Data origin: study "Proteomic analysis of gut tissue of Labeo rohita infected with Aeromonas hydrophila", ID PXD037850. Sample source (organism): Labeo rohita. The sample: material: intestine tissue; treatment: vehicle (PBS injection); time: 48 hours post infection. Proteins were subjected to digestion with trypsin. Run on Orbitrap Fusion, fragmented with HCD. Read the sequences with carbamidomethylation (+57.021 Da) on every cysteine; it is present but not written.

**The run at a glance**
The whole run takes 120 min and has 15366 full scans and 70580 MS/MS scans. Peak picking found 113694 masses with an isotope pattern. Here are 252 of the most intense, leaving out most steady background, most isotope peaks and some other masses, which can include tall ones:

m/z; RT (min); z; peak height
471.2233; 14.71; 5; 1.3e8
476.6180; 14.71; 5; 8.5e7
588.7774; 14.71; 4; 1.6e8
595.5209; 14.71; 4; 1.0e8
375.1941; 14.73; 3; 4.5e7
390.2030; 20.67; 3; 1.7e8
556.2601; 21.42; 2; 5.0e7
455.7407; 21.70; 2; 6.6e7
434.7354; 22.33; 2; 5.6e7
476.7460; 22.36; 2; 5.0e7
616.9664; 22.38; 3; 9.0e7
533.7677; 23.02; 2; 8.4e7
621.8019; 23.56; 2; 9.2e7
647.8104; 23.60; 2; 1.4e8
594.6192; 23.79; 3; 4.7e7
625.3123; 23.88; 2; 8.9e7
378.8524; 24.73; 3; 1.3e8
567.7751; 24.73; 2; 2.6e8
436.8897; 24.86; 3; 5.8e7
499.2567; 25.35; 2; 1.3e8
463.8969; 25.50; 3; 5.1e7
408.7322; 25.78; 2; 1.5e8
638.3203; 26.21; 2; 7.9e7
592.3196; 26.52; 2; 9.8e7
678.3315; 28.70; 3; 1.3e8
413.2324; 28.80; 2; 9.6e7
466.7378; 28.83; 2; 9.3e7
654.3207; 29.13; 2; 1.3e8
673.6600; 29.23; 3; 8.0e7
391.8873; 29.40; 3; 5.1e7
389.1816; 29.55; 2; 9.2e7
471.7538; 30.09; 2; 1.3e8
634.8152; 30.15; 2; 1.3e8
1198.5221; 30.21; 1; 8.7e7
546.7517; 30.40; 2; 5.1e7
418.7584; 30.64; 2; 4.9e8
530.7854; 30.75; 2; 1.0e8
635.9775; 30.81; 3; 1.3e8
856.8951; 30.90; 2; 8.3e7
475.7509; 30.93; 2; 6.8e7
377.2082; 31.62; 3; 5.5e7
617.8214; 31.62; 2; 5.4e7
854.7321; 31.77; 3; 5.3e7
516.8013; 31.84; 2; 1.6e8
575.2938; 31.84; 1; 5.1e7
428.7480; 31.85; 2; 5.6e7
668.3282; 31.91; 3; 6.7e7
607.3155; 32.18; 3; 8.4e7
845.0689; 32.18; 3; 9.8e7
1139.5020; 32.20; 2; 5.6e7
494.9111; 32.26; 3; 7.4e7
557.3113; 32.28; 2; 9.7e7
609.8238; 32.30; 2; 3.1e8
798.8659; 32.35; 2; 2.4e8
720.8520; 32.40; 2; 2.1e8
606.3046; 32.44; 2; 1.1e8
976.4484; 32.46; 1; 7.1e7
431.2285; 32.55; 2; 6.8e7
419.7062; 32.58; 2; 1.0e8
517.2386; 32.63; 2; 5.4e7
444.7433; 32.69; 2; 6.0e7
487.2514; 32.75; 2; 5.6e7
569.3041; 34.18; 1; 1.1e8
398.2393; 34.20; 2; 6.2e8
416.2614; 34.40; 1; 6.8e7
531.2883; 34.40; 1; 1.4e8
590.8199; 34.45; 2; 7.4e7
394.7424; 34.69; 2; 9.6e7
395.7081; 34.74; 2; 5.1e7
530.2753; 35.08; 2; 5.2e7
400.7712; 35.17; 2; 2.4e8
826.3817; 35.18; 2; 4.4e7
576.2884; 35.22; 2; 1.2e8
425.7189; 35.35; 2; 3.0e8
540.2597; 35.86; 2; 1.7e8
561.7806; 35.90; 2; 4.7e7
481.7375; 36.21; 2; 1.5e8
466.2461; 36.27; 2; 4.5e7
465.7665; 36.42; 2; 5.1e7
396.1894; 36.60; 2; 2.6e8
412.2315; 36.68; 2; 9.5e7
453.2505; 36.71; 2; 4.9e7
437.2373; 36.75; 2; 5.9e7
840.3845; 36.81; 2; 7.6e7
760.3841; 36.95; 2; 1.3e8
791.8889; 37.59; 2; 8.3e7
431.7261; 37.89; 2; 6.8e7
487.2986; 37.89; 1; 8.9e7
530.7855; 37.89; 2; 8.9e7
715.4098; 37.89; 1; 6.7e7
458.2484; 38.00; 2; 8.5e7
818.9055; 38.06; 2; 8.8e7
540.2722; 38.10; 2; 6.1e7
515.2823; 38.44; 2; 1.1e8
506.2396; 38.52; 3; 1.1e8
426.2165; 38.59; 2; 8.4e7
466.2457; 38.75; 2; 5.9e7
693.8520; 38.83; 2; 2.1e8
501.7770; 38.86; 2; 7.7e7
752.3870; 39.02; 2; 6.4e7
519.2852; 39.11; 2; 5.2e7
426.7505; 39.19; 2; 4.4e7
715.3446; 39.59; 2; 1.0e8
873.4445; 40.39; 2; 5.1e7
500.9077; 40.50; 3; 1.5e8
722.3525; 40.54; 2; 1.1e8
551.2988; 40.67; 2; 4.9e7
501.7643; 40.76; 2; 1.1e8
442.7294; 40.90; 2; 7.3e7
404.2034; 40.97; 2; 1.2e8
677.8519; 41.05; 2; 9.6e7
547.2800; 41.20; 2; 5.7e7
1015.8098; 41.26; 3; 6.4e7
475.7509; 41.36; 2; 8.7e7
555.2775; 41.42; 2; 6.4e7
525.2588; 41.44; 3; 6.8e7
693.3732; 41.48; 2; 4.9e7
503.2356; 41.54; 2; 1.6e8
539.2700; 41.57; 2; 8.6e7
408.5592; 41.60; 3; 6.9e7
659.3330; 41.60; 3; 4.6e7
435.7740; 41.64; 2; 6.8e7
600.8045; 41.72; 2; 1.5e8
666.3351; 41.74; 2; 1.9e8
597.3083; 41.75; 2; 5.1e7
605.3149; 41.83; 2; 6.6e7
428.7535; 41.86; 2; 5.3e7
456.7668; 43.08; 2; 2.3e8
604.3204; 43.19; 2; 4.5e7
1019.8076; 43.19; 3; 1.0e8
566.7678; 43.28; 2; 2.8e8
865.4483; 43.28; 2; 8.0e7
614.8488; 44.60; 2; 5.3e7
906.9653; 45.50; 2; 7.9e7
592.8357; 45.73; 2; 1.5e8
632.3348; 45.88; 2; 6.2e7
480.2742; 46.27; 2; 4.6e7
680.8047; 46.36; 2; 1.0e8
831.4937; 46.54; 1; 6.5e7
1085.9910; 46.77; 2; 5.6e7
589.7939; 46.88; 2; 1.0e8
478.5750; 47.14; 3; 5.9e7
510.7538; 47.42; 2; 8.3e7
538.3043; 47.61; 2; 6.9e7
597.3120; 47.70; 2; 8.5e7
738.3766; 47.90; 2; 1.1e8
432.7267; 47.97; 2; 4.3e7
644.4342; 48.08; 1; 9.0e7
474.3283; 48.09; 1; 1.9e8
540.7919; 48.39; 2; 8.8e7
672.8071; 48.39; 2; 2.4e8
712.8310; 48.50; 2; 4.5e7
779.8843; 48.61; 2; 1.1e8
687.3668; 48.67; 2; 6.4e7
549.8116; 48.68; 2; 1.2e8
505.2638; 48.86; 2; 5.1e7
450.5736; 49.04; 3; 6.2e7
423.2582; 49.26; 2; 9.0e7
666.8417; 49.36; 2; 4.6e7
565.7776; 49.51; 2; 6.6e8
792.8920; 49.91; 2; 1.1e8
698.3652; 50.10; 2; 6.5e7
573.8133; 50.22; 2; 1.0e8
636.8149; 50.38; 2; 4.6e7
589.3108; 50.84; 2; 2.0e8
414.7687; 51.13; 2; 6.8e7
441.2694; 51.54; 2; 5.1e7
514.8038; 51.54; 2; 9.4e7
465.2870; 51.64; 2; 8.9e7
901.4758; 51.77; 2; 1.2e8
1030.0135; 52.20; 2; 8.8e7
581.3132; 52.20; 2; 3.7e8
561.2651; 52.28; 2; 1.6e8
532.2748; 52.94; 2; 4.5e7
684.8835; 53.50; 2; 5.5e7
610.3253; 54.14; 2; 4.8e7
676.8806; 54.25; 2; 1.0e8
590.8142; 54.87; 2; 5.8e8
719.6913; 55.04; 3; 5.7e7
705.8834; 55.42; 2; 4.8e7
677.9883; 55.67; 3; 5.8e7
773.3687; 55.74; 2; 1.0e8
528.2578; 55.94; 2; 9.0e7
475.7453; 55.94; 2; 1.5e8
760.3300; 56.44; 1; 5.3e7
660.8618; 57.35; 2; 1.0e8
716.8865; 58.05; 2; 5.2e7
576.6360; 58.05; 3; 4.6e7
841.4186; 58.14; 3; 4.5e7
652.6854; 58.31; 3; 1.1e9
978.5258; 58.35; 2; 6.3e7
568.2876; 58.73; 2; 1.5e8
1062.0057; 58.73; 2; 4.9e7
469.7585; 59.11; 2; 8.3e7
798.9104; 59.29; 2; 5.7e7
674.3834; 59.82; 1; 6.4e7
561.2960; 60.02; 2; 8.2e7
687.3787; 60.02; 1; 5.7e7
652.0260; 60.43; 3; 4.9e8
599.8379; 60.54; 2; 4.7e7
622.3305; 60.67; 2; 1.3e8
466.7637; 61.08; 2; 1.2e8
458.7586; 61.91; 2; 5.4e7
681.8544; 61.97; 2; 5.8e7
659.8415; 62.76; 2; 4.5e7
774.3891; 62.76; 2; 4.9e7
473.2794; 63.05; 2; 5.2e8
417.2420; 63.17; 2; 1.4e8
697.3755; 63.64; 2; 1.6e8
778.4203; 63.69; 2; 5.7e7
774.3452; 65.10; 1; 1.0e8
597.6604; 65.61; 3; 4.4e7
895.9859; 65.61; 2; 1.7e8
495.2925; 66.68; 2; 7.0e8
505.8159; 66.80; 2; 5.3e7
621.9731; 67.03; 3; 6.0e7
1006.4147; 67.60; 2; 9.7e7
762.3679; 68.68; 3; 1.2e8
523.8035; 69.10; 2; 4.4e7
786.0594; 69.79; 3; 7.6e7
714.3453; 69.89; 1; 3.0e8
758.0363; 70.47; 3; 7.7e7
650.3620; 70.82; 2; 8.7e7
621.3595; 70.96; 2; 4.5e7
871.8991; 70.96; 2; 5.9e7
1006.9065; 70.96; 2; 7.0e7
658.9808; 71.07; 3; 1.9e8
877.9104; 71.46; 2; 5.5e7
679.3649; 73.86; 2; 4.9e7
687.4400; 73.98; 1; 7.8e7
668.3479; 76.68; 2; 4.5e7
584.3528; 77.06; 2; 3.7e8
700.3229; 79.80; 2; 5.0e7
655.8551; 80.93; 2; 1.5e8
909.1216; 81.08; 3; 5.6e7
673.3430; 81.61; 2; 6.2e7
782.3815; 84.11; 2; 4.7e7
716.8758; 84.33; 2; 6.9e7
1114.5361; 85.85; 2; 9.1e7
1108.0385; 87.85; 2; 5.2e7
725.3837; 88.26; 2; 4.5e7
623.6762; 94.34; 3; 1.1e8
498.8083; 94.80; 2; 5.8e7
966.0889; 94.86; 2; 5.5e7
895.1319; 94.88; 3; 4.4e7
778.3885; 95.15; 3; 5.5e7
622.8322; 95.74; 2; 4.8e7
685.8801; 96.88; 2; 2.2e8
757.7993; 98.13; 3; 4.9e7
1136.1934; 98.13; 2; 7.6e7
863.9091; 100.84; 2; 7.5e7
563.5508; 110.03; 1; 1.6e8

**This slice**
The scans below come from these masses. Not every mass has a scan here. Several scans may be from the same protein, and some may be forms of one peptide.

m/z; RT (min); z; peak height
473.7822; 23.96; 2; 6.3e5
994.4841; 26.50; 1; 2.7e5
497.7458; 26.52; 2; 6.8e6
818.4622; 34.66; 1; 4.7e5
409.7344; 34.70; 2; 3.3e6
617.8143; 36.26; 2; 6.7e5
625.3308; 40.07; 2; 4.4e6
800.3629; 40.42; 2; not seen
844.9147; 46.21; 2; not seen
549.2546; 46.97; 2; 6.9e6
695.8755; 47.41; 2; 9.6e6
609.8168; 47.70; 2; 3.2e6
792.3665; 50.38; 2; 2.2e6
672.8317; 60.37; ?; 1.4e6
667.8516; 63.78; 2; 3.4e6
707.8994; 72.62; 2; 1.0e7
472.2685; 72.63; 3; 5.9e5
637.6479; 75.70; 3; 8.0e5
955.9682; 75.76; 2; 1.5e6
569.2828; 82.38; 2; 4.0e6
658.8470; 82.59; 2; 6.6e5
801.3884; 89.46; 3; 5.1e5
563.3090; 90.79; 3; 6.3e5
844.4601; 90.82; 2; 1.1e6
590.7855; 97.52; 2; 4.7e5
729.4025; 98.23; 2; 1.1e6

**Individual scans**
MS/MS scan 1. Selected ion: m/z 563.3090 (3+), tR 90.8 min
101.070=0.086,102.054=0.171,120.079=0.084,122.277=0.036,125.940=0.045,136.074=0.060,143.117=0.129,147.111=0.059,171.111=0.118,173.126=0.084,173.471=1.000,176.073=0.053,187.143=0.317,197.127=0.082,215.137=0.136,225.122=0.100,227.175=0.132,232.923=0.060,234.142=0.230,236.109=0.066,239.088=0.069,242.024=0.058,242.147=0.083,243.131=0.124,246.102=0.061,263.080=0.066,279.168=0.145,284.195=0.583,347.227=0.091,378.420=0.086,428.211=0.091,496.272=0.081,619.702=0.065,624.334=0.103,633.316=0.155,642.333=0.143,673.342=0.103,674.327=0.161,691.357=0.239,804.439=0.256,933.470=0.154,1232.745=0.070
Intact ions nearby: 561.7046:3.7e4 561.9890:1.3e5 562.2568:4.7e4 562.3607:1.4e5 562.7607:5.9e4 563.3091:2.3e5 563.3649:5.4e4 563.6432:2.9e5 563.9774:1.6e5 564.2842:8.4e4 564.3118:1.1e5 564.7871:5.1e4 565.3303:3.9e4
Fragment ions: y1 +K = 147.111, y2 +S = 234.142, y3 +L = 347.227, y6 +QSE = 691.357, y7 +L = 804.439, b2 +TL = 215.137, y6-H2O = 673.342, y6-NH3 = 674.327, b2-H2O = 197.127, b5-NH3 = 496.272, b6-H2O = 624.334, a2 = 187.143, internal-QGLE = 428.211, immonium Q = 101.070, immonium E = 102.054
Proposed sequence: TLQGLEIELQSELSK - 90%
Source protein: Type I cytoskeletal 50 kDa-like protein (ROHU_022149, A0A498MVR9)

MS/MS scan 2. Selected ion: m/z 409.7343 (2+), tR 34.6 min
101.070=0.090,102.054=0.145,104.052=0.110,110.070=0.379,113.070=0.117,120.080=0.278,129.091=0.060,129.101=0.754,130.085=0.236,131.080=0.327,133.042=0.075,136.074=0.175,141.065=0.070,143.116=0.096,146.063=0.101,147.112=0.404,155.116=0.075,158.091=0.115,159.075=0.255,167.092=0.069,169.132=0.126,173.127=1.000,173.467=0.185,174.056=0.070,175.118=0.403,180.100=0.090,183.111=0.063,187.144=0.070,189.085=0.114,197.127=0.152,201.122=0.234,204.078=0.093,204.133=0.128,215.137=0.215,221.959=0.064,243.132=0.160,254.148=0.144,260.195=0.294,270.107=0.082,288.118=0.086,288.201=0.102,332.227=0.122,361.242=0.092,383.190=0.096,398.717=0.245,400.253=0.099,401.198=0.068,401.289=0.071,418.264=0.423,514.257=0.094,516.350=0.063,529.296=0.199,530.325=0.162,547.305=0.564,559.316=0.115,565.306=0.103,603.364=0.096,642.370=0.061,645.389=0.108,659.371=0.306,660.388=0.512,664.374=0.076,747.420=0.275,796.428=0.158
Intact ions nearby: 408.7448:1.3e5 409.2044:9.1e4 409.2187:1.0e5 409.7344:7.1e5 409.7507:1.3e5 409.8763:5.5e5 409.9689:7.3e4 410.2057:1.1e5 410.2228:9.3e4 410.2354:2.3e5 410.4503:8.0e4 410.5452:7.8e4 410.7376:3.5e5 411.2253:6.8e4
Fragment ions: y1 +K = 147.112, y2 +L = 260.195, y3 +T = 361.242, y4 +G = 418.264, y5 +E = 547.305, y6 +L = 660.388, y7 +S = 747.420, b2 +AS = 159.075, b4 +LE = 401.198, y1-H2O = 129.101, y1-NH3 = 130.085, y4-H2O = 400.253, y4-NH3 2+ = 201.122, y5-H2O = 529.296, b2-H2O = 141.065, b3-H2O = 254.148, b4-H2O = 383.190, a2 = 131.080, internal-EGT-H2O = 270.107, internal-EGT = 288.118, immonium E = 102.054
Proposed sequence: ASLEGTLK - 99%
Source protein: Type I cytoskeletal 50 kDa-like protein (ROHU_022149, A0A498MVR9)

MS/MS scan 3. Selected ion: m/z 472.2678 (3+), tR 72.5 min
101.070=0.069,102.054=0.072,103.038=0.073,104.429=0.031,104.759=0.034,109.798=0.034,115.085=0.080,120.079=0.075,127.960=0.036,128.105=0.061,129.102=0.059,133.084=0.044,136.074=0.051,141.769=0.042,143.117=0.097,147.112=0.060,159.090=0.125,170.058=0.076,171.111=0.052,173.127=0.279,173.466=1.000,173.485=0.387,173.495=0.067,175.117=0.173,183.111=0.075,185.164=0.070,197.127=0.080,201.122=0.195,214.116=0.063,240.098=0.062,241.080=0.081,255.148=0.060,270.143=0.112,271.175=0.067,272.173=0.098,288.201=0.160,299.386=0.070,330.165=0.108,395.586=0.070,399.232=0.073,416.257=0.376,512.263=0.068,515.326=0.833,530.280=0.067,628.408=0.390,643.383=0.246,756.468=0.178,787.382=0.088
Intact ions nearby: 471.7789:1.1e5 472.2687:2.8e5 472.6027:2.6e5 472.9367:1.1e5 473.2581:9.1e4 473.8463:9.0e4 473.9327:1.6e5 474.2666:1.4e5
Fragment ions: y1 +R = 175.117, y2 +L = 288.201, y3 +Q = 416.257, y4 +V = 515.326, y5 +I = 628.408, y6 +Q = 756.468, b2 +VT = 201.122, b5 +SLE = 530.280, b7 +EQ = 787.382, y2-NH3 = 271.175, y3-NH3 = 399.232, b2-H2O = 183.111, b3-H2O = 270.143, b5-H2O = 512.263, a2 = 173.127, internal-SLE = 330.165, immonium Q = 101.070, immonium E = 102.054
Proposed sequence: VTSLEEQIVQLR - 99%
Source protein: Type I cytoskeletal 50 kDa-like protein (ROHU_022149, A0A498MVR9)

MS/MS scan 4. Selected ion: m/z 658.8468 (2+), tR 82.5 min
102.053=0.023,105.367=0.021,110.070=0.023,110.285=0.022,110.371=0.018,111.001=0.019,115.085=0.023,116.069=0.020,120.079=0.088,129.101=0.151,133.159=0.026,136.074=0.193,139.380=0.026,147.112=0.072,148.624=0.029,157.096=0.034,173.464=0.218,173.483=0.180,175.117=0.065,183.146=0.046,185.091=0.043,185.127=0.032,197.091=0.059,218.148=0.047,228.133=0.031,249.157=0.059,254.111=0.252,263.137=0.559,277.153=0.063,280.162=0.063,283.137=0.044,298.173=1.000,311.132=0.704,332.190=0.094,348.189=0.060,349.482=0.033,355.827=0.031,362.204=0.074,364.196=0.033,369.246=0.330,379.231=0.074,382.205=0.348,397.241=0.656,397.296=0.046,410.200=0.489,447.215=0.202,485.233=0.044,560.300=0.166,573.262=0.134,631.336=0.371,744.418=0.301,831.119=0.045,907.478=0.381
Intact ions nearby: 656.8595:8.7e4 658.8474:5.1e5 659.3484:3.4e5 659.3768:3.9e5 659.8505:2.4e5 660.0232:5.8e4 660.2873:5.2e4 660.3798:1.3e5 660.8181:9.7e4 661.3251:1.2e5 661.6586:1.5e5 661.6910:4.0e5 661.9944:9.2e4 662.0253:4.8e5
Fragment ions: y1 +K = 147.112, y2 +A = 218.148, y3 +N = 332.190, y4 +D = 447.215, y5 +I = 560.300, y6 +A = 631.336, y7 +L = 744.418, y8 +Y = 907.478, b2 +VN[Ammonia-loss] = 197.091, b3 +G = 254.111, b4 +G = 311.132, b5 +V = 410.200, b6 +Y = 573.262, y1-H2O = 129.101, y7-NH3 2+ = 364.196, a4 = 283.137, a5 = 382.205, internal-GV = 157.096, internal-LA = 185.127, internal-YL-CO = 249.157, internal-VY = 263.137, internal-YL = 277.153, internal-YLA = 348.189, immonium Y = 136.074
Proposed sequence: VN[Ammonia-loss]GGVYLAIDNAK - 70%; alternatively none of these - 30%
Source protein: Type I cytoskeletal 50 kDa-like protein (ROHU_022149, A0A498MVR9), if the peptide is right

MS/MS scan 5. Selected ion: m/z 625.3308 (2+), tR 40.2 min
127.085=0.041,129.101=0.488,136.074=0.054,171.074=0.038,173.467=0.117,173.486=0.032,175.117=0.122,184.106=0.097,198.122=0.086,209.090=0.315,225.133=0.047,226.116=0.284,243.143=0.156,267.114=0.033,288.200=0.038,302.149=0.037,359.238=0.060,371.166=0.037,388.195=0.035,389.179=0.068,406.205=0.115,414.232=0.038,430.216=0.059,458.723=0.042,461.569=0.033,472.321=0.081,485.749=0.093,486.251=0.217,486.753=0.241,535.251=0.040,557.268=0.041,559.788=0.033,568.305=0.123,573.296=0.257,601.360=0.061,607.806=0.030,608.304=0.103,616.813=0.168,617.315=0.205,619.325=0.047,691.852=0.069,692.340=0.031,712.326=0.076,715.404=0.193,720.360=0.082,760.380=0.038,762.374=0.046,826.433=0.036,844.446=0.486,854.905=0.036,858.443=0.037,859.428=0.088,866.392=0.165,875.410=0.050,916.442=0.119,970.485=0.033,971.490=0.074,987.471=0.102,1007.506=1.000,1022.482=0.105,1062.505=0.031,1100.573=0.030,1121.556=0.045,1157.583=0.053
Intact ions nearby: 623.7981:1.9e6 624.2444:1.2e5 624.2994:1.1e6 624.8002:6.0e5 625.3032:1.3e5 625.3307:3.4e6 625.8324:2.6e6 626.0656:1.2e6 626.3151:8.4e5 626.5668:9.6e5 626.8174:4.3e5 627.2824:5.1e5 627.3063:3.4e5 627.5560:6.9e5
Fragment ions: y1 +R = 175.117, y2 +L = 288.200, y3 +A = 359.238, y4 +L = 472.321, y5 +E = 601.360, y6 +N = 715.404, y7 +E = 844.446, y8 +Y = 1007.506, y9 2+ +K = 568.305, b2 +NK = 243.143, b3 +Y = 406.205, b4 +E = 535.251, y7-H2O = 826.433, y9-NH3 2+ = 559.788, b2-H2O = 225.133, b2-NH3 = 226.116, b3-H2O = 388.195, b3-NH3 = 389.179, precursor-NH3 2+ = 616.813, immonium Y = 136.074, precursor-NH3 2+ iso1 = 617.315
Proposed sequence: NKYENELALR - 99%
Source protein: Type I cytoskeletal 50 kDa-like protein (ROHU_022149, A0A498MVR9)
Likely also present: GDAGPKGEPGPVGPQGLAGPSGEEGKR [z=4] - b10 = 866.392, y9 = 916.442, y10 = 987.471, y12 = 1157.583

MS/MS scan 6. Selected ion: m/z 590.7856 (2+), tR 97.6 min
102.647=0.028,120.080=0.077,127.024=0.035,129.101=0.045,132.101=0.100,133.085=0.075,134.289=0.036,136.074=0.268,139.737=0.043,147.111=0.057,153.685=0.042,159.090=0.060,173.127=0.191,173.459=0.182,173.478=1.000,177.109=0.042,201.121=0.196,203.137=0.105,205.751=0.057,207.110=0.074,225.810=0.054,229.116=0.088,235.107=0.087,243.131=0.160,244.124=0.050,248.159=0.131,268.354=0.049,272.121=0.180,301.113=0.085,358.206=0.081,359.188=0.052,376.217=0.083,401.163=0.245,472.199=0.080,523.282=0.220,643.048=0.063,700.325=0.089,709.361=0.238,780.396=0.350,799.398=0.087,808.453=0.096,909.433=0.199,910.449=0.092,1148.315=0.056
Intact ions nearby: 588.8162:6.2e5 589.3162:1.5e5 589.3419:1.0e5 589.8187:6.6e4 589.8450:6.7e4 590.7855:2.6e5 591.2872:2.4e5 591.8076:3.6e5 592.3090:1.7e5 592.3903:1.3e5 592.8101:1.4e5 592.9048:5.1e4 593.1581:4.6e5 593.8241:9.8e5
Fragment ions: y1 +K = 147.111, y2 +T = 248.159, y3 +Q = 376.217, y4 +F = 523.282, y5 +W = 709.361, y6 +A = 780.396, y7 +E = 909.433, b2 +[Carbamyl]-DL = 272.121, b3 +E = 401.163, b4 +A = 472.199, y1-H2O = 129.101, y3-H2O = 358.206, y3-NH3 = 359.188, a2 = 244.124, immonium F = 120.080, immonium W = 159.090
Proposed sequence: [Carbamyl]-DLEAWFQTK - 85%; alternatively none of these - 15%
Source protein: Type I cytoskeletal 50 kDa-like protein (ROHU_022149, A0A498MVR9)

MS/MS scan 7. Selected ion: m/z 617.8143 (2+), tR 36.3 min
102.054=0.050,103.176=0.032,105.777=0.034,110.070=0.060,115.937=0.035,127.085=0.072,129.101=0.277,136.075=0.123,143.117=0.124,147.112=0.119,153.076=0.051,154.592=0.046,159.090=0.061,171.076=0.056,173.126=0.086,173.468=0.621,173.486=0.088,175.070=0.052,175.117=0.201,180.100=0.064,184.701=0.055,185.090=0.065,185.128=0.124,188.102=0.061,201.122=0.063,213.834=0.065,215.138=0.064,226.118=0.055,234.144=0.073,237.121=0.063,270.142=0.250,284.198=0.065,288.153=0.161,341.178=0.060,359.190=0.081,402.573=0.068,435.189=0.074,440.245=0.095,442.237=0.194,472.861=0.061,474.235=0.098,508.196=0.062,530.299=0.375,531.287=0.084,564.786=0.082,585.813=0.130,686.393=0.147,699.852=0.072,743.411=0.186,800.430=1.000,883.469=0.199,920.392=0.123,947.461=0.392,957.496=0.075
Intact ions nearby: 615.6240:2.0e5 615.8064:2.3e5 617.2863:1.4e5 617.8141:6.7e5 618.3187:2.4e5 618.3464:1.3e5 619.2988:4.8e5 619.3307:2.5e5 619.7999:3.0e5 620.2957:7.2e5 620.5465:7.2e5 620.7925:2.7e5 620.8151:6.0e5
Fragment ions: y1 +R = 175.117, y5 = 530.299, y7 +GV = 686.393, y8 +G = 743.411, y9 +G = 800.430, y10 +M[Oxidation] = 947.461, y10 2+ = 474.235, b2 +SS = 175.070, b3 +I = 288.153, b4 +M[Oxidation] = 435.189, y10-CH4SO = 883.469, y10-CH4SO 2+ = 442.237, b3-H2O = 270.142, precursor-CH4SO 2+ = 585.813, internal-SI-CO = 173.126, internal-SI = 201.122
Proposed sequence: SSIM[Oxidation]GGGVGGQIR - 99%
Source protein: Type I cytoskeletal 50 kDa-like protein (ROHU_022149, A0A498MVR9)

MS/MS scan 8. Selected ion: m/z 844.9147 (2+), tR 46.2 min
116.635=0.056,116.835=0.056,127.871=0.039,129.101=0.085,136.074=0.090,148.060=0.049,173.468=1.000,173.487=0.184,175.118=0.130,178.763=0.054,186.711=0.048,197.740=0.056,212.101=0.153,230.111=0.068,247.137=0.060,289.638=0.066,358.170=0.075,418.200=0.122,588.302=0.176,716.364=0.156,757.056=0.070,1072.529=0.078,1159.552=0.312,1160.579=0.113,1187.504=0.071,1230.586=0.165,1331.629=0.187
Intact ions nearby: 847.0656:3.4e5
Fragment ions: y1 +R = 175.118, y3 +NE = 418.200, y5 +GL = 588.302, y6 +Q = 716.364, y9 +DQL = 1072.529, y10 +S = 1159.552, y11 +A = 1230.586, y12 +T = 1331.629, b3 +ASA = 230.111, b4 +Q = 358.170, b3-H2O = 212.101
Proposed sequence: ASAQTASDQLQGLNER - 99%
Source protein: Cytoskeleton-associated protein 4 (H4Q32_022769, A0ABQ8MSX0)

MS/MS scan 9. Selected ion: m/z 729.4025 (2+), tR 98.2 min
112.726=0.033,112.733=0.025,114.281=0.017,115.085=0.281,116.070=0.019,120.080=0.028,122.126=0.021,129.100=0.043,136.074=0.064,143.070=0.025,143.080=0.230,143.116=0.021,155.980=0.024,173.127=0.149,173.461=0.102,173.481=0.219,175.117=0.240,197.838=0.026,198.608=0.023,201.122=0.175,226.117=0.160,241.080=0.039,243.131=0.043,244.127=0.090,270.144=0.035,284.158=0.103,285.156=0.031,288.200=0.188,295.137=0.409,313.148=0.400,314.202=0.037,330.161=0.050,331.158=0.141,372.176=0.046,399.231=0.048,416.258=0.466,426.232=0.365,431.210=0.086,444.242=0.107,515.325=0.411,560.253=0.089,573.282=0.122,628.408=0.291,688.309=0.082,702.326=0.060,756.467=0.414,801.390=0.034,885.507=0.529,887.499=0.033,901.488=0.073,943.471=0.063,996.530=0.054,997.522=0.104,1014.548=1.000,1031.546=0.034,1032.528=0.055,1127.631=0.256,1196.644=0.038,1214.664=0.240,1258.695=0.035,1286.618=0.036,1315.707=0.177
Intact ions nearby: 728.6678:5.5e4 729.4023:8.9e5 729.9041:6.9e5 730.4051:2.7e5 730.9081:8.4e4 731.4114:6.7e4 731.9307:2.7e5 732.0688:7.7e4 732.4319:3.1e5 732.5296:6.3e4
Relative to scan 3, the neutral mass is about 43.01 Da heavier. Recurring here: that scan's y1, y2, y3, y4, y5 and y6. Moved by the same mass: that scan's b2 to 244.127, b5 to 573.282.
Fragment ions: y1 +R = 175.117, y2 +L = 288.200, y3 +Q = 416.258, y4 +V = 515.325, y5 +I = 628.408, y6 +Q = 756.467, y7 +E = 885.507, y8 +E = 1014.548, y9 +L = 1127.631, y10 +S = 1214.664, y11 +T = 1315.707, b1 +[Carbamyl]-V = 143.080, b2 +T = 244.127, b3 +S = 331.158, b4 +L = 444.242, b5 +E = 573.282, b6 +E = 702.326, b8 +QI = 943.471, y3-NH3 = 399.231, y8-H2O = 996.530, y8-NH3 = 997.522, y10-H2O = 1196.644, b2-H2O = 226.117, b3-H2O = 313.148, b4-H2O = 426.232, a1 = 115.085, internal-SL-CO = 173.127, internal-SL = 201.122, internal-LE = 243.131, internal-SLE = 330.161, internal-LEE = 372.176, internal-TSLE = 431.210
Proposed sequence: [Carbamyl]-VTSLEEQIVQLR - 90%
Source protein: Type I cytoskeletal 50 kDa-like protein (ROHU_022149, A0A498MVR9)

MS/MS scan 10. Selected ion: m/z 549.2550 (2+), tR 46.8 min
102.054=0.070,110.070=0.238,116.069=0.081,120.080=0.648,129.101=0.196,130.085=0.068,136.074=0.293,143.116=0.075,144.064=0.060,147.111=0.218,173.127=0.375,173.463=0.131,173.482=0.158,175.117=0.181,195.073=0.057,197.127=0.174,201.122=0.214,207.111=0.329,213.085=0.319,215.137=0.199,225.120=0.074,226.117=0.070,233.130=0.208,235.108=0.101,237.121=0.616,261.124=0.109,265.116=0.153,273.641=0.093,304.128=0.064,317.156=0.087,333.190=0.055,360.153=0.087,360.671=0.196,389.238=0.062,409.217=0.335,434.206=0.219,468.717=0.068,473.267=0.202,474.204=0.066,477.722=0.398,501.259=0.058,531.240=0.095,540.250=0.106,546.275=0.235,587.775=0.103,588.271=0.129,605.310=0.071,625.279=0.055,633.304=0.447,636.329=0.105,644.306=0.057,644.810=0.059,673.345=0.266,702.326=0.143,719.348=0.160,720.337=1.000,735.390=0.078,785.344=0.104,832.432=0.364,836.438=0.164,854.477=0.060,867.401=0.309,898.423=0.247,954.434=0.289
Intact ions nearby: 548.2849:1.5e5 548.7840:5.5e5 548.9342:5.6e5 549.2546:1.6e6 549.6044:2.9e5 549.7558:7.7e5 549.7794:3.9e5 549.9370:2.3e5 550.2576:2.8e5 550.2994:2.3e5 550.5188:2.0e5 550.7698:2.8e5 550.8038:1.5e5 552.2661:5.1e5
Fragment ions: y1 +R = 175.117, y3 +SF = 409.217, y4 +H = 546.275, y4 2+ = 273.641, y5 +S = 633.304, y5 2+ = 317.156, y6 +S = 720.337, y6 2+ = 360.671, y7 +F = 867.401, y7 2+ = 434.206, y8 +S = 954.434, y8 2+ = 477.722, b1 +[Acetyl]-T = 144.064, y6-H2O = 702.326, y8-H2O 2+ = 468.717, b2-H2O = 213.085, b3-H2O = 360.153, a1 = 116.069, precursor-H2O 2+ = 540.250, internal-SF-CO = 207.111, internal-SF = 235.108, immonium H = 110.070, immonium F = 120.080
Proposed sequence: [Acetyl]-TSFSSHSFR - 99%
Source protein: Type I cytoskeletal 50 kDa-like protein (ROHU_022149, A0A498MVR9)

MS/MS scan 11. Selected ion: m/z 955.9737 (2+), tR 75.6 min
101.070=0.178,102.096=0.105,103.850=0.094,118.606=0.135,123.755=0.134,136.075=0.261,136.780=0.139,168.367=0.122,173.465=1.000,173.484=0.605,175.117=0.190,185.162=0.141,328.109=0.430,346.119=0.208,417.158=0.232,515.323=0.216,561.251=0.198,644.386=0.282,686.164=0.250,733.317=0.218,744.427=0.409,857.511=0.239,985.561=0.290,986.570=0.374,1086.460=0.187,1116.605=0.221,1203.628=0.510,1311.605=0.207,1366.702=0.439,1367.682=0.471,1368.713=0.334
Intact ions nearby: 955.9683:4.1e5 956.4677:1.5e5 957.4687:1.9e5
Fragment ions: y1 +R = 175.117, y4 +LQV = 515.323, y6 +TQ = 744.427, y7 +L = 857.511, y8 +Q = 985.561, y9 +M = 1116.605, y10 +S = 1203.628, y11 +Y = 1366.702, b3 +DTE = 346.119, b4 +A = 417.158, b3-H2O = 328.109, immonium Q = 101.070, immonium Y = 136.075
Proposed sequence: DTEAQYSMQLTQLQVR - 90%
Source protein: Type I cytoskeletal 50 kDa-like protein (ROHU_022149, A0A498MVR9)

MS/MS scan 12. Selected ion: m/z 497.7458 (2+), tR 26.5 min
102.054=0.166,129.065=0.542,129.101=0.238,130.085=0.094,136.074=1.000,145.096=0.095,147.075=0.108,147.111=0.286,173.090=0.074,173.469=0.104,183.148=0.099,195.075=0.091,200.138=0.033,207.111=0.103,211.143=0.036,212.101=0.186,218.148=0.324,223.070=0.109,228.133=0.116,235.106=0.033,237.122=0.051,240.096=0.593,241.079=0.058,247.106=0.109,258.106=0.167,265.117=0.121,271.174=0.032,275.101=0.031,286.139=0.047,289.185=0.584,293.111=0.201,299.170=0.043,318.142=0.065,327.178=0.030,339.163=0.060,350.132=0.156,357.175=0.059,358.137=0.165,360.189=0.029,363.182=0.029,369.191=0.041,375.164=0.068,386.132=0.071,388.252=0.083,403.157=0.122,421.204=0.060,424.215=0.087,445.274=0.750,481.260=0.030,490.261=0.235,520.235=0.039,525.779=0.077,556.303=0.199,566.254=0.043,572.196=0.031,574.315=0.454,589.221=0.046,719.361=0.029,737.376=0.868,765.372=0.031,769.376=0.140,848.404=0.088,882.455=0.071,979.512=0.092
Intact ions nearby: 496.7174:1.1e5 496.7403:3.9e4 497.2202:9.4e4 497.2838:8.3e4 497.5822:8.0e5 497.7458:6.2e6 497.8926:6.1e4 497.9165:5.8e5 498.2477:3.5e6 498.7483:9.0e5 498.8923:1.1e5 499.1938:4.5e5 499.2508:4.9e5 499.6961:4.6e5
Fragment ions: y1 +K = 147.111, y2 +A = 218.148, y3 +A = 289.185, y4 +V = 388.252, y5 +G = 445.274, y6 +E = 574.315, y7 +Y = 737.376, y7 2+ = 369.191, b2 +EQ = 258.106, y1-H2O = 129.101, y1-NH3 = 130.085, y2-H2O = 200.138, y3-H2O = 271.174, y6-H2O = 556.303, y7-H2O = 719.361, y7-H2O 2+ = 360.189, y8-NH3 = 848.404, y8-H2O 2+ = 424.215, b2-H2O = 240.096, b2-NH3 = 241.079, b3-H2O = 403.157, b5-H2O = 589.221, a1 = 102.054, internal-GVA = 228.133, internal-YE-CO = 265.117, internal-YE-H2O = 275.101, internal-EGV = 286.139, internal-YE = 293.111, internal-GVAA = 299.170, internal-YEG = 350.132, internal-EGVA = 357.175, immonium Y = 136.074
Proposed sequence: EQYEGVAAK - 99%
Source protein: Type I cytoskeletal 50 kDa-like protein (ROHU_022149, A0A498MVR9)

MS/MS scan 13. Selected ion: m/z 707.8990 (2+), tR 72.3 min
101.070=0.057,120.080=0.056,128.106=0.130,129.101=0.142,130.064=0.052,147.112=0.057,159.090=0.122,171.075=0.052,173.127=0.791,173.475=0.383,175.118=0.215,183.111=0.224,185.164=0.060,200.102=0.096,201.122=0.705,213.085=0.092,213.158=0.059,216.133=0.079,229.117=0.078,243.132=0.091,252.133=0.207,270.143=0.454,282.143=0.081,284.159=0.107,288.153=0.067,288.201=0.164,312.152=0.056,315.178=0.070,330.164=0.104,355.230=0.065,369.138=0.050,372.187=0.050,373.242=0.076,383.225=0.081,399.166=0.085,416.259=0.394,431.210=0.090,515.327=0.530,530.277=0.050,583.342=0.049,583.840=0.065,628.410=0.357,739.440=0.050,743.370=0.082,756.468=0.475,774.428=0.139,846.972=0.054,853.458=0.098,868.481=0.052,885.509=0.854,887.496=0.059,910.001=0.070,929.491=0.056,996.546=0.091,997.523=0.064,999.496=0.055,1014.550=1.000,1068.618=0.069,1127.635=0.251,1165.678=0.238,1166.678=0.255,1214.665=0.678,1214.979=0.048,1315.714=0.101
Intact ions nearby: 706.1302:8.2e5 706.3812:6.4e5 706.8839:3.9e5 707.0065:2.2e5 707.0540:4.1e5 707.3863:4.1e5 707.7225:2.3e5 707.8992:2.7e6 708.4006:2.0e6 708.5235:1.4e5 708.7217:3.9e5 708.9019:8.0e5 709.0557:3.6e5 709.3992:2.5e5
Same neutral mass as scan 3, at another charge and at about the same time. Recurring here: that scan's b2, b5, y1, y2, y3, y4, y5 and y6.
Fragment ions: y1 +R = 175.118, y2 +L = 288.201, y3 +Q = 416.259, y4 +V = 515.327, y5 +I = 628.410, y6 +Q = 756.468, y7 +E = 885.509, y8 +E = 1014.550, y9 +L = 1127.635, y10 +S = 1214.665, y11 +T = 1315.714, b2 +VT = 201.122, b3 +S = 288.153, b5 +LE = 530.277, y6-NH3 = 739.440, y7-NH3 = 868.481, y8-H2O = 996.546, y8-NH3 = 997.523, b2-H2O = 183.111, b3-H2O = 270.143, b4-H2O = 383.225, a2 = 173.127, internal-IV-CO = 185.164, internal-IV = 213.158, internal-LE = 243.132, internal-SLE-H2O = 312.152, internal-SLE = 330.164, internal-TSLE = 431.210, immonium Q = 101.070
Proposed sequence: VTSLEEQIVQLR - 99%
Source protein: Type I cytoskeletal 50 kDa-like protein (ROHU_022149, A0A498MVR9)

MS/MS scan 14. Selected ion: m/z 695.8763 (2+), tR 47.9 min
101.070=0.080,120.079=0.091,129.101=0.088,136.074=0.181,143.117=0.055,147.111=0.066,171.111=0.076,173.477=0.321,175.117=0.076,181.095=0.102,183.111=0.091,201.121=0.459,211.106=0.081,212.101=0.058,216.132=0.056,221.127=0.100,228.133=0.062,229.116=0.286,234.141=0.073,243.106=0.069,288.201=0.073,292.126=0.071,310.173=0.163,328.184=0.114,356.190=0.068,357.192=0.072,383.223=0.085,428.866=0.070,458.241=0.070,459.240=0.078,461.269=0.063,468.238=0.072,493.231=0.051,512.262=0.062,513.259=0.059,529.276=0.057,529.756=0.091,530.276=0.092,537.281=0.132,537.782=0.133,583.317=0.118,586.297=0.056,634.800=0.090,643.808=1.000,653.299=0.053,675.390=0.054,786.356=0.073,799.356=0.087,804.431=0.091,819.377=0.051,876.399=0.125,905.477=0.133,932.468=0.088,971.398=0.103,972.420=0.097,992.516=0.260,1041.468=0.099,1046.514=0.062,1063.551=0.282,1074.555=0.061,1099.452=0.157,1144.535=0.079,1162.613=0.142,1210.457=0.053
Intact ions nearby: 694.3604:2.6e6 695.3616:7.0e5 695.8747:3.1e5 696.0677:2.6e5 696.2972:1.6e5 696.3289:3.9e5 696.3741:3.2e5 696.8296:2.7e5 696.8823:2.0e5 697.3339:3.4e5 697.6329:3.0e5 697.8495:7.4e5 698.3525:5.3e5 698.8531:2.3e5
Fragment ions: y1 +K = 147.111, y2 +S = 234.141, y4 +QV = 461.269, y6 +TL = 675.390, y7 +E = 804.431, y8 +T = 905.477, y9 +S = 992.516, y10 +A = 1063.551, y11 +V = 1162.613, b2 +EV = 229.116, b3 +V = 328.184, y1-H2O = 129.101, y2-H2O = 216.132, y10-NH3 = 1046.514, b2-H2O = 211.106, b3-H2O = 310.173, b5-H2O = 468.238, a2 = 201.121, immonium Q = 101.070
Proposed sequence: EVVASTETLQVSK - 99%
Source protein: Type I cytoskeletal 50 kDa-like protein (ROHU_022149, A0A498MVR9)

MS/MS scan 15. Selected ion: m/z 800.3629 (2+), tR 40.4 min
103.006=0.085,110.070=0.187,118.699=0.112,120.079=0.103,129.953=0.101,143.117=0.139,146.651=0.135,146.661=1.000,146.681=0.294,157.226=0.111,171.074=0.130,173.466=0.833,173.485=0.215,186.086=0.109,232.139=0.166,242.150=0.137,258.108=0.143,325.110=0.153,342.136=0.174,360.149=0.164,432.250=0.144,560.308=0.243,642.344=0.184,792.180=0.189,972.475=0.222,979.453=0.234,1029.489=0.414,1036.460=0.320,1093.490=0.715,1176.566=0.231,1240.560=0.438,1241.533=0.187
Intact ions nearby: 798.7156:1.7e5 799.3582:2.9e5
Fragment ions: y2 +GR = 232.139, y4 +SL = 432.250, y6 +GA = 560.308, y10 = 979.453, y11 +G = 1036.460, y12 +G = 1093.490, y13 +F = 1240.560, b5 = 360.149, y11-CH4SO = 972.475, y12-CH4SO = 1029.489, y13-CH4SO = 1176.566, b5-H2O = 342.136, internal-GGA = 186.086, immonium F = 120.079
Proposed sequence: SSGGAFGGGSM[Oxidation]QGASLGR - 90%
Source protein: Type I cytoskeletal 50 kDa-like protein (ROHU_022149, A0A498MVR9)

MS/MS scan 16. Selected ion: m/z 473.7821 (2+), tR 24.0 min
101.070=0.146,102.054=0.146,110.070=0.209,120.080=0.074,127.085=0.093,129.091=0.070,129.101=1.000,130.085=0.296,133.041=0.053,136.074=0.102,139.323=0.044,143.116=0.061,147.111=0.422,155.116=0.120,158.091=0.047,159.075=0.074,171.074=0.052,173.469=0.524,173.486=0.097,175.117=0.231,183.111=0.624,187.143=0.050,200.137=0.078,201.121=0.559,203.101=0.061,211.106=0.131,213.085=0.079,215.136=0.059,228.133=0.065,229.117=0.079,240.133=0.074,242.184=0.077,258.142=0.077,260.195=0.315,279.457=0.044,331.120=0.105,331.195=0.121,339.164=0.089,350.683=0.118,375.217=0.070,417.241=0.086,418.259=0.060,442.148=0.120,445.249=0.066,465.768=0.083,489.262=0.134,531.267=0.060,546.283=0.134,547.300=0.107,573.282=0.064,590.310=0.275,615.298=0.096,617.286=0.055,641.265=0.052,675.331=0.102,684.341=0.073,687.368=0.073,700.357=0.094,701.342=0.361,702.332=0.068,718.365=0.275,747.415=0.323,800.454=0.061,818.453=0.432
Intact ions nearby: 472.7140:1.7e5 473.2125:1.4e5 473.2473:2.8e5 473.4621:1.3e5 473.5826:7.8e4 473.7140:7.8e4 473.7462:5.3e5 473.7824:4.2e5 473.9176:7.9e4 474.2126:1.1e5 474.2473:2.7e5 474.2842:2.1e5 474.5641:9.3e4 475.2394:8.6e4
Against scan 2, the neutral mass is about 128.10 Da heavier. Shared peaks include scan 2's y1, y2, y4, y5 and y7.
Fragment ions: y1 +K = 147.111, y2 +L = 260.195, y4 +GT = 418.259, y5 +E = 547.300, y7 +SL = 747.415, y8 +A = 818.453, b2 +KA = 200.137, b7 = 687.368, y1-H2O = 129.101, y1-NH3 = 130.085, y2-H2O = 242.184, y4-NH3 2+ = 201.121, b2-NH3 = 183.111, immonium E = 102.054
Proposed sequence: KASLEGTLK - 99%
Source protein: Type I cytoskeletal 50 kDa-like protein (ROHU_022149, A0A498MVR9)

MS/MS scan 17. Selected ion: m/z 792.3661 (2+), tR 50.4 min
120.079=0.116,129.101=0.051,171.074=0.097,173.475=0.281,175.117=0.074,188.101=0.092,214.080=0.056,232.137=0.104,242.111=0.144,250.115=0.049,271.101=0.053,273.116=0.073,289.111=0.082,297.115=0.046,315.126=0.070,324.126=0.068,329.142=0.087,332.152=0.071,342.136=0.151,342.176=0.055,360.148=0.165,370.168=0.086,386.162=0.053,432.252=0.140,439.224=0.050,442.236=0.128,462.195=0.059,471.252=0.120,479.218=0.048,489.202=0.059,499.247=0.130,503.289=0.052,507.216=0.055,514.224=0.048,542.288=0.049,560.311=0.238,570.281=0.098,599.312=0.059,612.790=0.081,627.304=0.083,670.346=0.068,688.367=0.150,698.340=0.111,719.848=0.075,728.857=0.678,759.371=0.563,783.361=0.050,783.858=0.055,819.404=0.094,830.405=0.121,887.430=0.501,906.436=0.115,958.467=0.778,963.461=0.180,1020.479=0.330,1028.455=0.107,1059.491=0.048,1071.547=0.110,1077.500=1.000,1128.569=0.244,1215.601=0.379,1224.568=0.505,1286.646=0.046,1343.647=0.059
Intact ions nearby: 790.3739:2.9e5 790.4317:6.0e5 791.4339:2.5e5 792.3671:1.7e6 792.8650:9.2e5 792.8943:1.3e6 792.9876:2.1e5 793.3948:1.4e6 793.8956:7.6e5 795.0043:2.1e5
Compared with scan 15, the neutral mass is about 15.99 Da lighter. The peaks in common include scan 15's b5, y2, y4 and y6. Moved by the same mass: scan 15's y10 to 963.461, y11 to 1020.479, y12 to 1077.500, y13 to 1224.568.
Fragment ions: y1 +R = 175.117, y2 +G = 232.137, y4 +SL = 432.252, y5 +A = 503.289, y6 +G = 560.311, y7 +Q = 688.367, y8 +M = 819.404, y9 +S = 906.436, y10 +G = 963.461, y11 +G = 1020.479, y12 +G = 1077.500, y13 +F = 1224.568, y13 2+ = 612.790, b4 = 289.111, b5 +A = 360.148, b6 +F = 507.216, y12-H2O = 1059.491, b3-H2O = 214.080, b4-H2O = 271.101, b5-H2O = 342.136, b6-H2O = 489.202, a5 = 332.152, a6 = 479.218, internal-SGGA = 273.116, immonium F = 120.079
Proposed sequence: SSGGAFGGGSMQGASLGR - 99%
Source protein: Type I cytoskeletal 50 kDa-like protein (ROHU_022149, A0A498MVR9)

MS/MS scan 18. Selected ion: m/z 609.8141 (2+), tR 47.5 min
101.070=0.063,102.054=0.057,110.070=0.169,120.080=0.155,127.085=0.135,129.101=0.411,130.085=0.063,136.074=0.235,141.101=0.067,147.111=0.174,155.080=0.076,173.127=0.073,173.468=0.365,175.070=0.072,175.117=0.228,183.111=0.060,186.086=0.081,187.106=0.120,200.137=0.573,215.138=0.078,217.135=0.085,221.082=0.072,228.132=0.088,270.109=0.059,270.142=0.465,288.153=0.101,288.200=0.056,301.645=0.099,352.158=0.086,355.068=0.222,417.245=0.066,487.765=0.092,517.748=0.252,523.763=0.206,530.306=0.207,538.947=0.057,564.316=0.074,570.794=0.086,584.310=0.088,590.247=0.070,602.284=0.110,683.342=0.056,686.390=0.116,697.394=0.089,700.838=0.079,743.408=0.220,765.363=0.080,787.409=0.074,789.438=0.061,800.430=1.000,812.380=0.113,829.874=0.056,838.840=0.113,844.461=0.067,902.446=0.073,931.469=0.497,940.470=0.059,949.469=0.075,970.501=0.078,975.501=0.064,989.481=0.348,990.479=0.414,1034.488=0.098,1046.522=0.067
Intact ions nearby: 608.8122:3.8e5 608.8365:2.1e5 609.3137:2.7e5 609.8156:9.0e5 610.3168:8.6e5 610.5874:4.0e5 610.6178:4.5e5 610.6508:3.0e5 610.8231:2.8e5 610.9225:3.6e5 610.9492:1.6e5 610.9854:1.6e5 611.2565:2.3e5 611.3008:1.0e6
Against scan 7, the neutral mass is about 16.00 Da lighter. Shared peaks include that scan's b2, b3, y1, y7, y8 and y9. Shifted by that mass: scan 7's y10 to 931.469.
Fragment ions: y1 +R = 175.117, y2 +I = 288.200, y7 = 686.390, y8 +G = 743.408, y9 +G = 800.430, y10 +M = 931.469, b2 +SS = 175.070, b3 +I = 288.153, b3-H2O = 270.142, immonium Q = 101.070
Proposed sequence: SSIMGGGVGGQIR - 99%
Source protein: Type I cytoskeletal 50 kDa-like protein (ROHU_022149, A0A498MVR9)

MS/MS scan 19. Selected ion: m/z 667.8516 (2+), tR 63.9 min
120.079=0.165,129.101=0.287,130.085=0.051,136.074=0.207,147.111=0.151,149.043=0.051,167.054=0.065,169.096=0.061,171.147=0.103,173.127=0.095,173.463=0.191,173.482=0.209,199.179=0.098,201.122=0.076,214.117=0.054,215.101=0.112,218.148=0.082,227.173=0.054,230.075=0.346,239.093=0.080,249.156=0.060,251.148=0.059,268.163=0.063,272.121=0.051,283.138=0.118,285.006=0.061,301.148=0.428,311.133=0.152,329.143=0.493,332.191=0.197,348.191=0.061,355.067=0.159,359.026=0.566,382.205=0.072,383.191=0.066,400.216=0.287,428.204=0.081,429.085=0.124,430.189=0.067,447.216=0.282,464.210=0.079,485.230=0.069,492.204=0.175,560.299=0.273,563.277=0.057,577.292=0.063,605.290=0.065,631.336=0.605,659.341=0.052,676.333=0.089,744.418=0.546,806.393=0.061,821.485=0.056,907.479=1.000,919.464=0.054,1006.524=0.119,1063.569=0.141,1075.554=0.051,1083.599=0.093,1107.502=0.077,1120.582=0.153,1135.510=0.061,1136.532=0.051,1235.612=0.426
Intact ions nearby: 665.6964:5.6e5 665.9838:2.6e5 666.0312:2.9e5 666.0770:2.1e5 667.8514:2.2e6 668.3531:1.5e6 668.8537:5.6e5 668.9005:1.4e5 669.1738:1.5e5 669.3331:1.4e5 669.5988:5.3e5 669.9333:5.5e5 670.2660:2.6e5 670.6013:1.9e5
Fragment ions: y1 +K = 147.111, y2 +A = 218.148, y3 +N = 332.191, y4 +D = 447.216, y5 +I = 560.299, y6 +A = 631.336, y7 +L = 744.418, y8 +Y = 907.479, y10 +GV = 1063.569, y11 +G = 1120.582, y12 +N[Deamidated] = 1235.612, b2 +VN[Deamidated] = 215.101, b3 +G = 272.121, b4 +G = 329.143, y1-H2O = 129.101, y1-NH3 = 130.085, y2-NH3 = 201.122, y4-NH3 = 430.189, b4-H2O = 311.133, a4 = 301.148, internal-GGV = 214.117, internal-DN = 230.075, internal-YLA = 348.191, immonium Y = 136.074
Proposed sequence: VN[Deamidated]GGVYLAIDNAK - 99%
Source protein: Type I cytoskeletal 50 kDa-like protein (ROHU_022149, A0A498MVR9)

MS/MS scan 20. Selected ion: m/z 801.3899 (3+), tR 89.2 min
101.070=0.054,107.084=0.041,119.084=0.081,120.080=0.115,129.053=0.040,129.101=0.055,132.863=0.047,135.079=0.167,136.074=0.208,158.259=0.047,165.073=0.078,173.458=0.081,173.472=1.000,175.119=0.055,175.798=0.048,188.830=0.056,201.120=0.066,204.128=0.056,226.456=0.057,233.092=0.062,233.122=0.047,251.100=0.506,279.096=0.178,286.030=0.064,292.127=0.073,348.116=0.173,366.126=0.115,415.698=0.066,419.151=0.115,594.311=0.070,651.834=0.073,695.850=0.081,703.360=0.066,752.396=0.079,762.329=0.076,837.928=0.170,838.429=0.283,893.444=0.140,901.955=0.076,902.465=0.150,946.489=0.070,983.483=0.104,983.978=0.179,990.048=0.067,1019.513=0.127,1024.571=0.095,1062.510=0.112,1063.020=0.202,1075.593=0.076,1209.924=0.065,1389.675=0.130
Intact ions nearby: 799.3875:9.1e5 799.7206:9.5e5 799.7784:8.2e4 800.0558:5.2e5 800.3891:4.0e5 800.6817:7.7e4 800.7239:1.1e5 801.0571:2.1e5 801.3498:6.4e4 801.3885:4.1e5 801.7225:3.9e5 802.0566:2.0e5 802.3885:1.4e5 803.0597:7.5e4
Fragment ions: y1 +R = 175.119, y6 = 703.360, y8 +DK = 946.489, y10 2+ +LQ = 594.311, y11 2+ +D = 651.834, y12 +S = 1389.675, y15 2+ +ATI = 837.928, y16 2+ +Q = 901.955, y17 2+ +Y = 983.483, y19 2+ +SA = 1062.510, b2 +DY = 279.096, b3 +S = 366.126, y16-NH3 2+ = 893.444, b3-H2O = 348.116, b4-H2O = 419.151, a2 = 251.100, immonium Q = 101.070, immonium Y = 136.074, y15 2+ iso1 = 838.429, y16 2+ iso1 = 902.465, y17 2+ iso1 = 983.978, y19 2+ iso1 = 1063.020
Proposed sequence: DYSAYQATISDLQDKIQDATR - 99%
Source protein: Type I cytoskeletal 50 kDa-like protein (ROHU_022149, A0A498MVR9)

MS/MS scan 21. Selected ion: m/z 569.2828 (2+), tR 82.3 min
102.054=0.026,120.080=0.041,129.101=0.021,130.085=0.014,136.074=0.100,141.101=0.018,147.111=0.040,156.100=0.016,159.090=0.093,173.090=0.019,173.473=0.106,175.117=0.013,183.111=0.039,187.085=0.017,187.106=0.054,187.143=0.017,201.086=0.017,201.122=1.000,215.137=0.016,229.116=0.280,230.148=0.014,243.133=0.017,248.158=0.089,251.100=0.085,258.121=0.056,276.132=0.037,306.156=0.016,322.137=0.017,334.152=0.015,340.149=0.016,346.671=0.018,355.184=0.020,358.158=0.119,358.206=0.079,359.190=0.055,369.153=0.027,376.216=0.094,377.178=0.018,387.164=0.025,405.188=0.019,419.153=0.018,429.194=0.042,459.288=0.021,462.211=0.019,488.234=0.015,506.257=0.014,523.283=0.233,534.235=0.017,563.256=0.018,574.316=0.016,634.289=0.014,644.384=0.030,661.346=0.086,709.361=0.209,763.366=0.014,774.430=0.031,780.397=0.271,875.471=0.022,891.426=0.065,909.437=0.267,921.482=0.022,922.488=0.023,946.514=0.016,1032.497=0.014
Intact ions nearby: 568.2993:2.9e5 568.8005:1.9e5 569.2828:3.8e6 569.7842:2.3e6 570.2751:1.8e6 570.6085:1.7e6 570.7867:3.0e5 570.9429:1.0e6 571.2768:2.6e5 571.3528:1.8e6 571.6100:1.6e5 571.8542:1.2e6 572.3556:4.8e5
Relative to scan 6, the neutral mass is about 43.01 Da lighter. Recurring here: scan 6's y1, y2, y3, y4, y5, y6 and y7. Moved by the same mass: that scan's b2 to 229.116, b3 to 358.158, b4 to 429.194.
Fragment ions: y1 +K = 147.111, y2 +T = 248.158, y3 +Q = 376.216, y4 +F = 523.283, y5 +W = 709.361, y5 2+ = 355.184, y6 +A = 780.397, y7 +E = 909.437, b2 +DL = 229.116, b3 +E = 358.158, b4 +A = 429.194, y1-H2O = 129.101, y1-NH3 = 130.085, y2-H2O = 230.148, y3-H2O = 358.206, y3-NH3 = 359.190, y4-NH3 = 506.257, y5-NH3 2+ = 346.671, y6-NH3 = 763.366, y7-H2O = 891.426, b3-H2O = 340.149, a2 = 201.122, internal-EA-CO = 173.090, internal-EA = 201.086, internal-LE-CO = 215.137, internal-LE = 243.133, internal-AW = 258.121, internal-FQ = 276.132, internal-WF-CO = 306.156, internal-WF = 334.152, internal-EAW-H2O = 369.153, internal-FQT = 377.178, internal-EAW = 387.164, internal-AWF = 405.188, internal-WFQ = 462.211, internal-WFQT = 563.256, immonium E = 102.054, immonium F = 120.080, immonium W = 159.090
Proposed sequence: DLEAWFQTK - 99%
Source protein: Type I cytoskeletal 50 kDa-like protein (ROHU_022149, A0A498MVR9)
Likely also present: DYSAYYATISDLQAK [z=3] - y4 = 459.288, y5 = 574.316, y6 = 661.346, y7 = 774.430, y8 = 875.471, y9 = 946.514

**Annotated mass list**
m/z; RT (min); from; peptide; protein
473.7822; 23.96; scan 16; KASLEGTLK; Type I cytoskeletal 50 kDa-like protein (A0A498MVR9)
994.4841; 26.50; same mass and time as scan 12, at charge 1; EQYEGVAAK; Type I cytoskeletal 50 kDa-like protein (A0A498MVR9)
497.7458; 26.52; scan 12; EQYEGVAAK; Type I cytoskeletal 50 kDa-like protein (A0A498MVR9)
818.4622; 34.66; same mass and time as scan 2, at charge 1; ASLEGTLK; Type I cytoskeletal 50 kDa-like protein (A0A498MVR9)
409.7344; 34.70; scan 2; ASLEGTLK; Type I cytoskeletal 50 kDa-like protein (A0A498MVR9)
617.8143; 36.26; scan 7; SSIM[Oxidation]GGGVGGQIR; Type I cytoskeletal 50 kDa-like protein (A0A498MVR9)
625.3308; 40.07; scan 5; NKYENELALR; Type I cytoskeletal 50 kDa-like protein (A0A498MVR9)
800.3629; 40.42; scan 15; SSGGAFGGGSM[Oxidation]QGASLGR; Type I cytoskeletal 50 kDa-like protein (A0A498MVR9)
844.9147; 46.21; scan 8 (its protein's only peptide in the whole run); ASAQTASDQLQGLNER; Cytoskeleton-associated protein 4 (A0ABQ8MSX0) (rests on one peptide)
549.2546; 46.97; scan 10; [Acetyl]-TSFSSHSFR; Type I cytoskeletal 50 kDa-like protein (A0A498MVR9)
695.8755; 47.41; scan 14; EVVASTETLQVSK; Type I cytoskeletal 50 kDa-like protein (A0A498MVR9)
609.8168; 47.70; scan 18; SSIMGGGVGGQIR; Type I cytoskeletal 50 kDa-like protein (A0A498MVR9)
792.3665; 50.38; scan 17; SSGGAFGGGSMQGASLGR; Type I cytoskeletal 50 kDa-like protein (A0A498MVR9)
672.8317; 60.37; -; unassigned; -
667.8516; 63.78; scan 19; VN[Deamidated]GGVYLAIDNAK; Type I cytoskeletal 50 kDa-like protein (A0A498MVR9)
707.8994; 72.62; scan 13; VTSLEEQIVQLR; Type I cytoskeletal 50 kDa-like protein (A0A498MVR9)
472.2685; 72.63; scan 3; VTSLEEQIVQLR; Type I cytoskeletal 50 kDa-like protein (A0A498MVR9)
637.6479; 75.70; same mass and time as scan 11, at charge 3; DTEAQYSMQLTQLQVR; Type I cytoskeletal 50 kDa-like protein (A0A498MVR9)
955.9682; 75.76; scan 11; DTEAQYSMQLTQLQVR; Type I cytoskeletal 50 kDa-like protein (A0A498MVR9)
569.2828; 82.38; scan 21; DLEAWFQTK; Type I cytoskeletal 50 kDa-like protein (A0A498MVR9)
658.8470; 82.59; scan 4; VN[Ammonia-loss]GGVYLAIDNAK (uncertain); Type I cytoskeletal 50 kDa-like protein (A0A498MVR9), if the peptide is right
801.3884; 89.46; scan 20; DYSAYQATISDLQDKIQDATR; Type I cytoskeletal 50 kDa-like protein (A0A498MVR9)
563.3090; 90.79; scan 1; TLQGLEIELQSELSK; Type I cytoskeletal 50 kDa-like protein (A0A498MVR9)
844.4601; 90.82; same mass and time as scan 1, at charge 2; TLQGLEIELQSELSK; Type I cytoskeletal 50 kDa-like protein (A0A498MVR9)
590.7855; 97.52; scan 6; [Carbamyl]-DLEAWFQTK; Type I cytoskeletal 50 kDa-like protein (A0A498MVR9)
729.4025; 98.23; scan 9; [Carbamyl]-VTSLEEQIVQLR; Type I cytoskeletal 50 kDa-like protein (A0A498MVR9)

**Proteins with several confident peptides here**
- Scans 1, 2, 3, 5, 6, 7, 9, 10, 11, 12, 13, 14, 15, 16, 17, 18, 19, 20 and 21: 14 peptides of Type I cytoskeletal 50 kDa-like protein (ROHU_022149, A0A498MVR9). These scans cover residues 37-76, 202-235, 243-252, 330-338, 342-350, 357-369 and 378-429 of its 466 residues. Scan 4 may belong here too.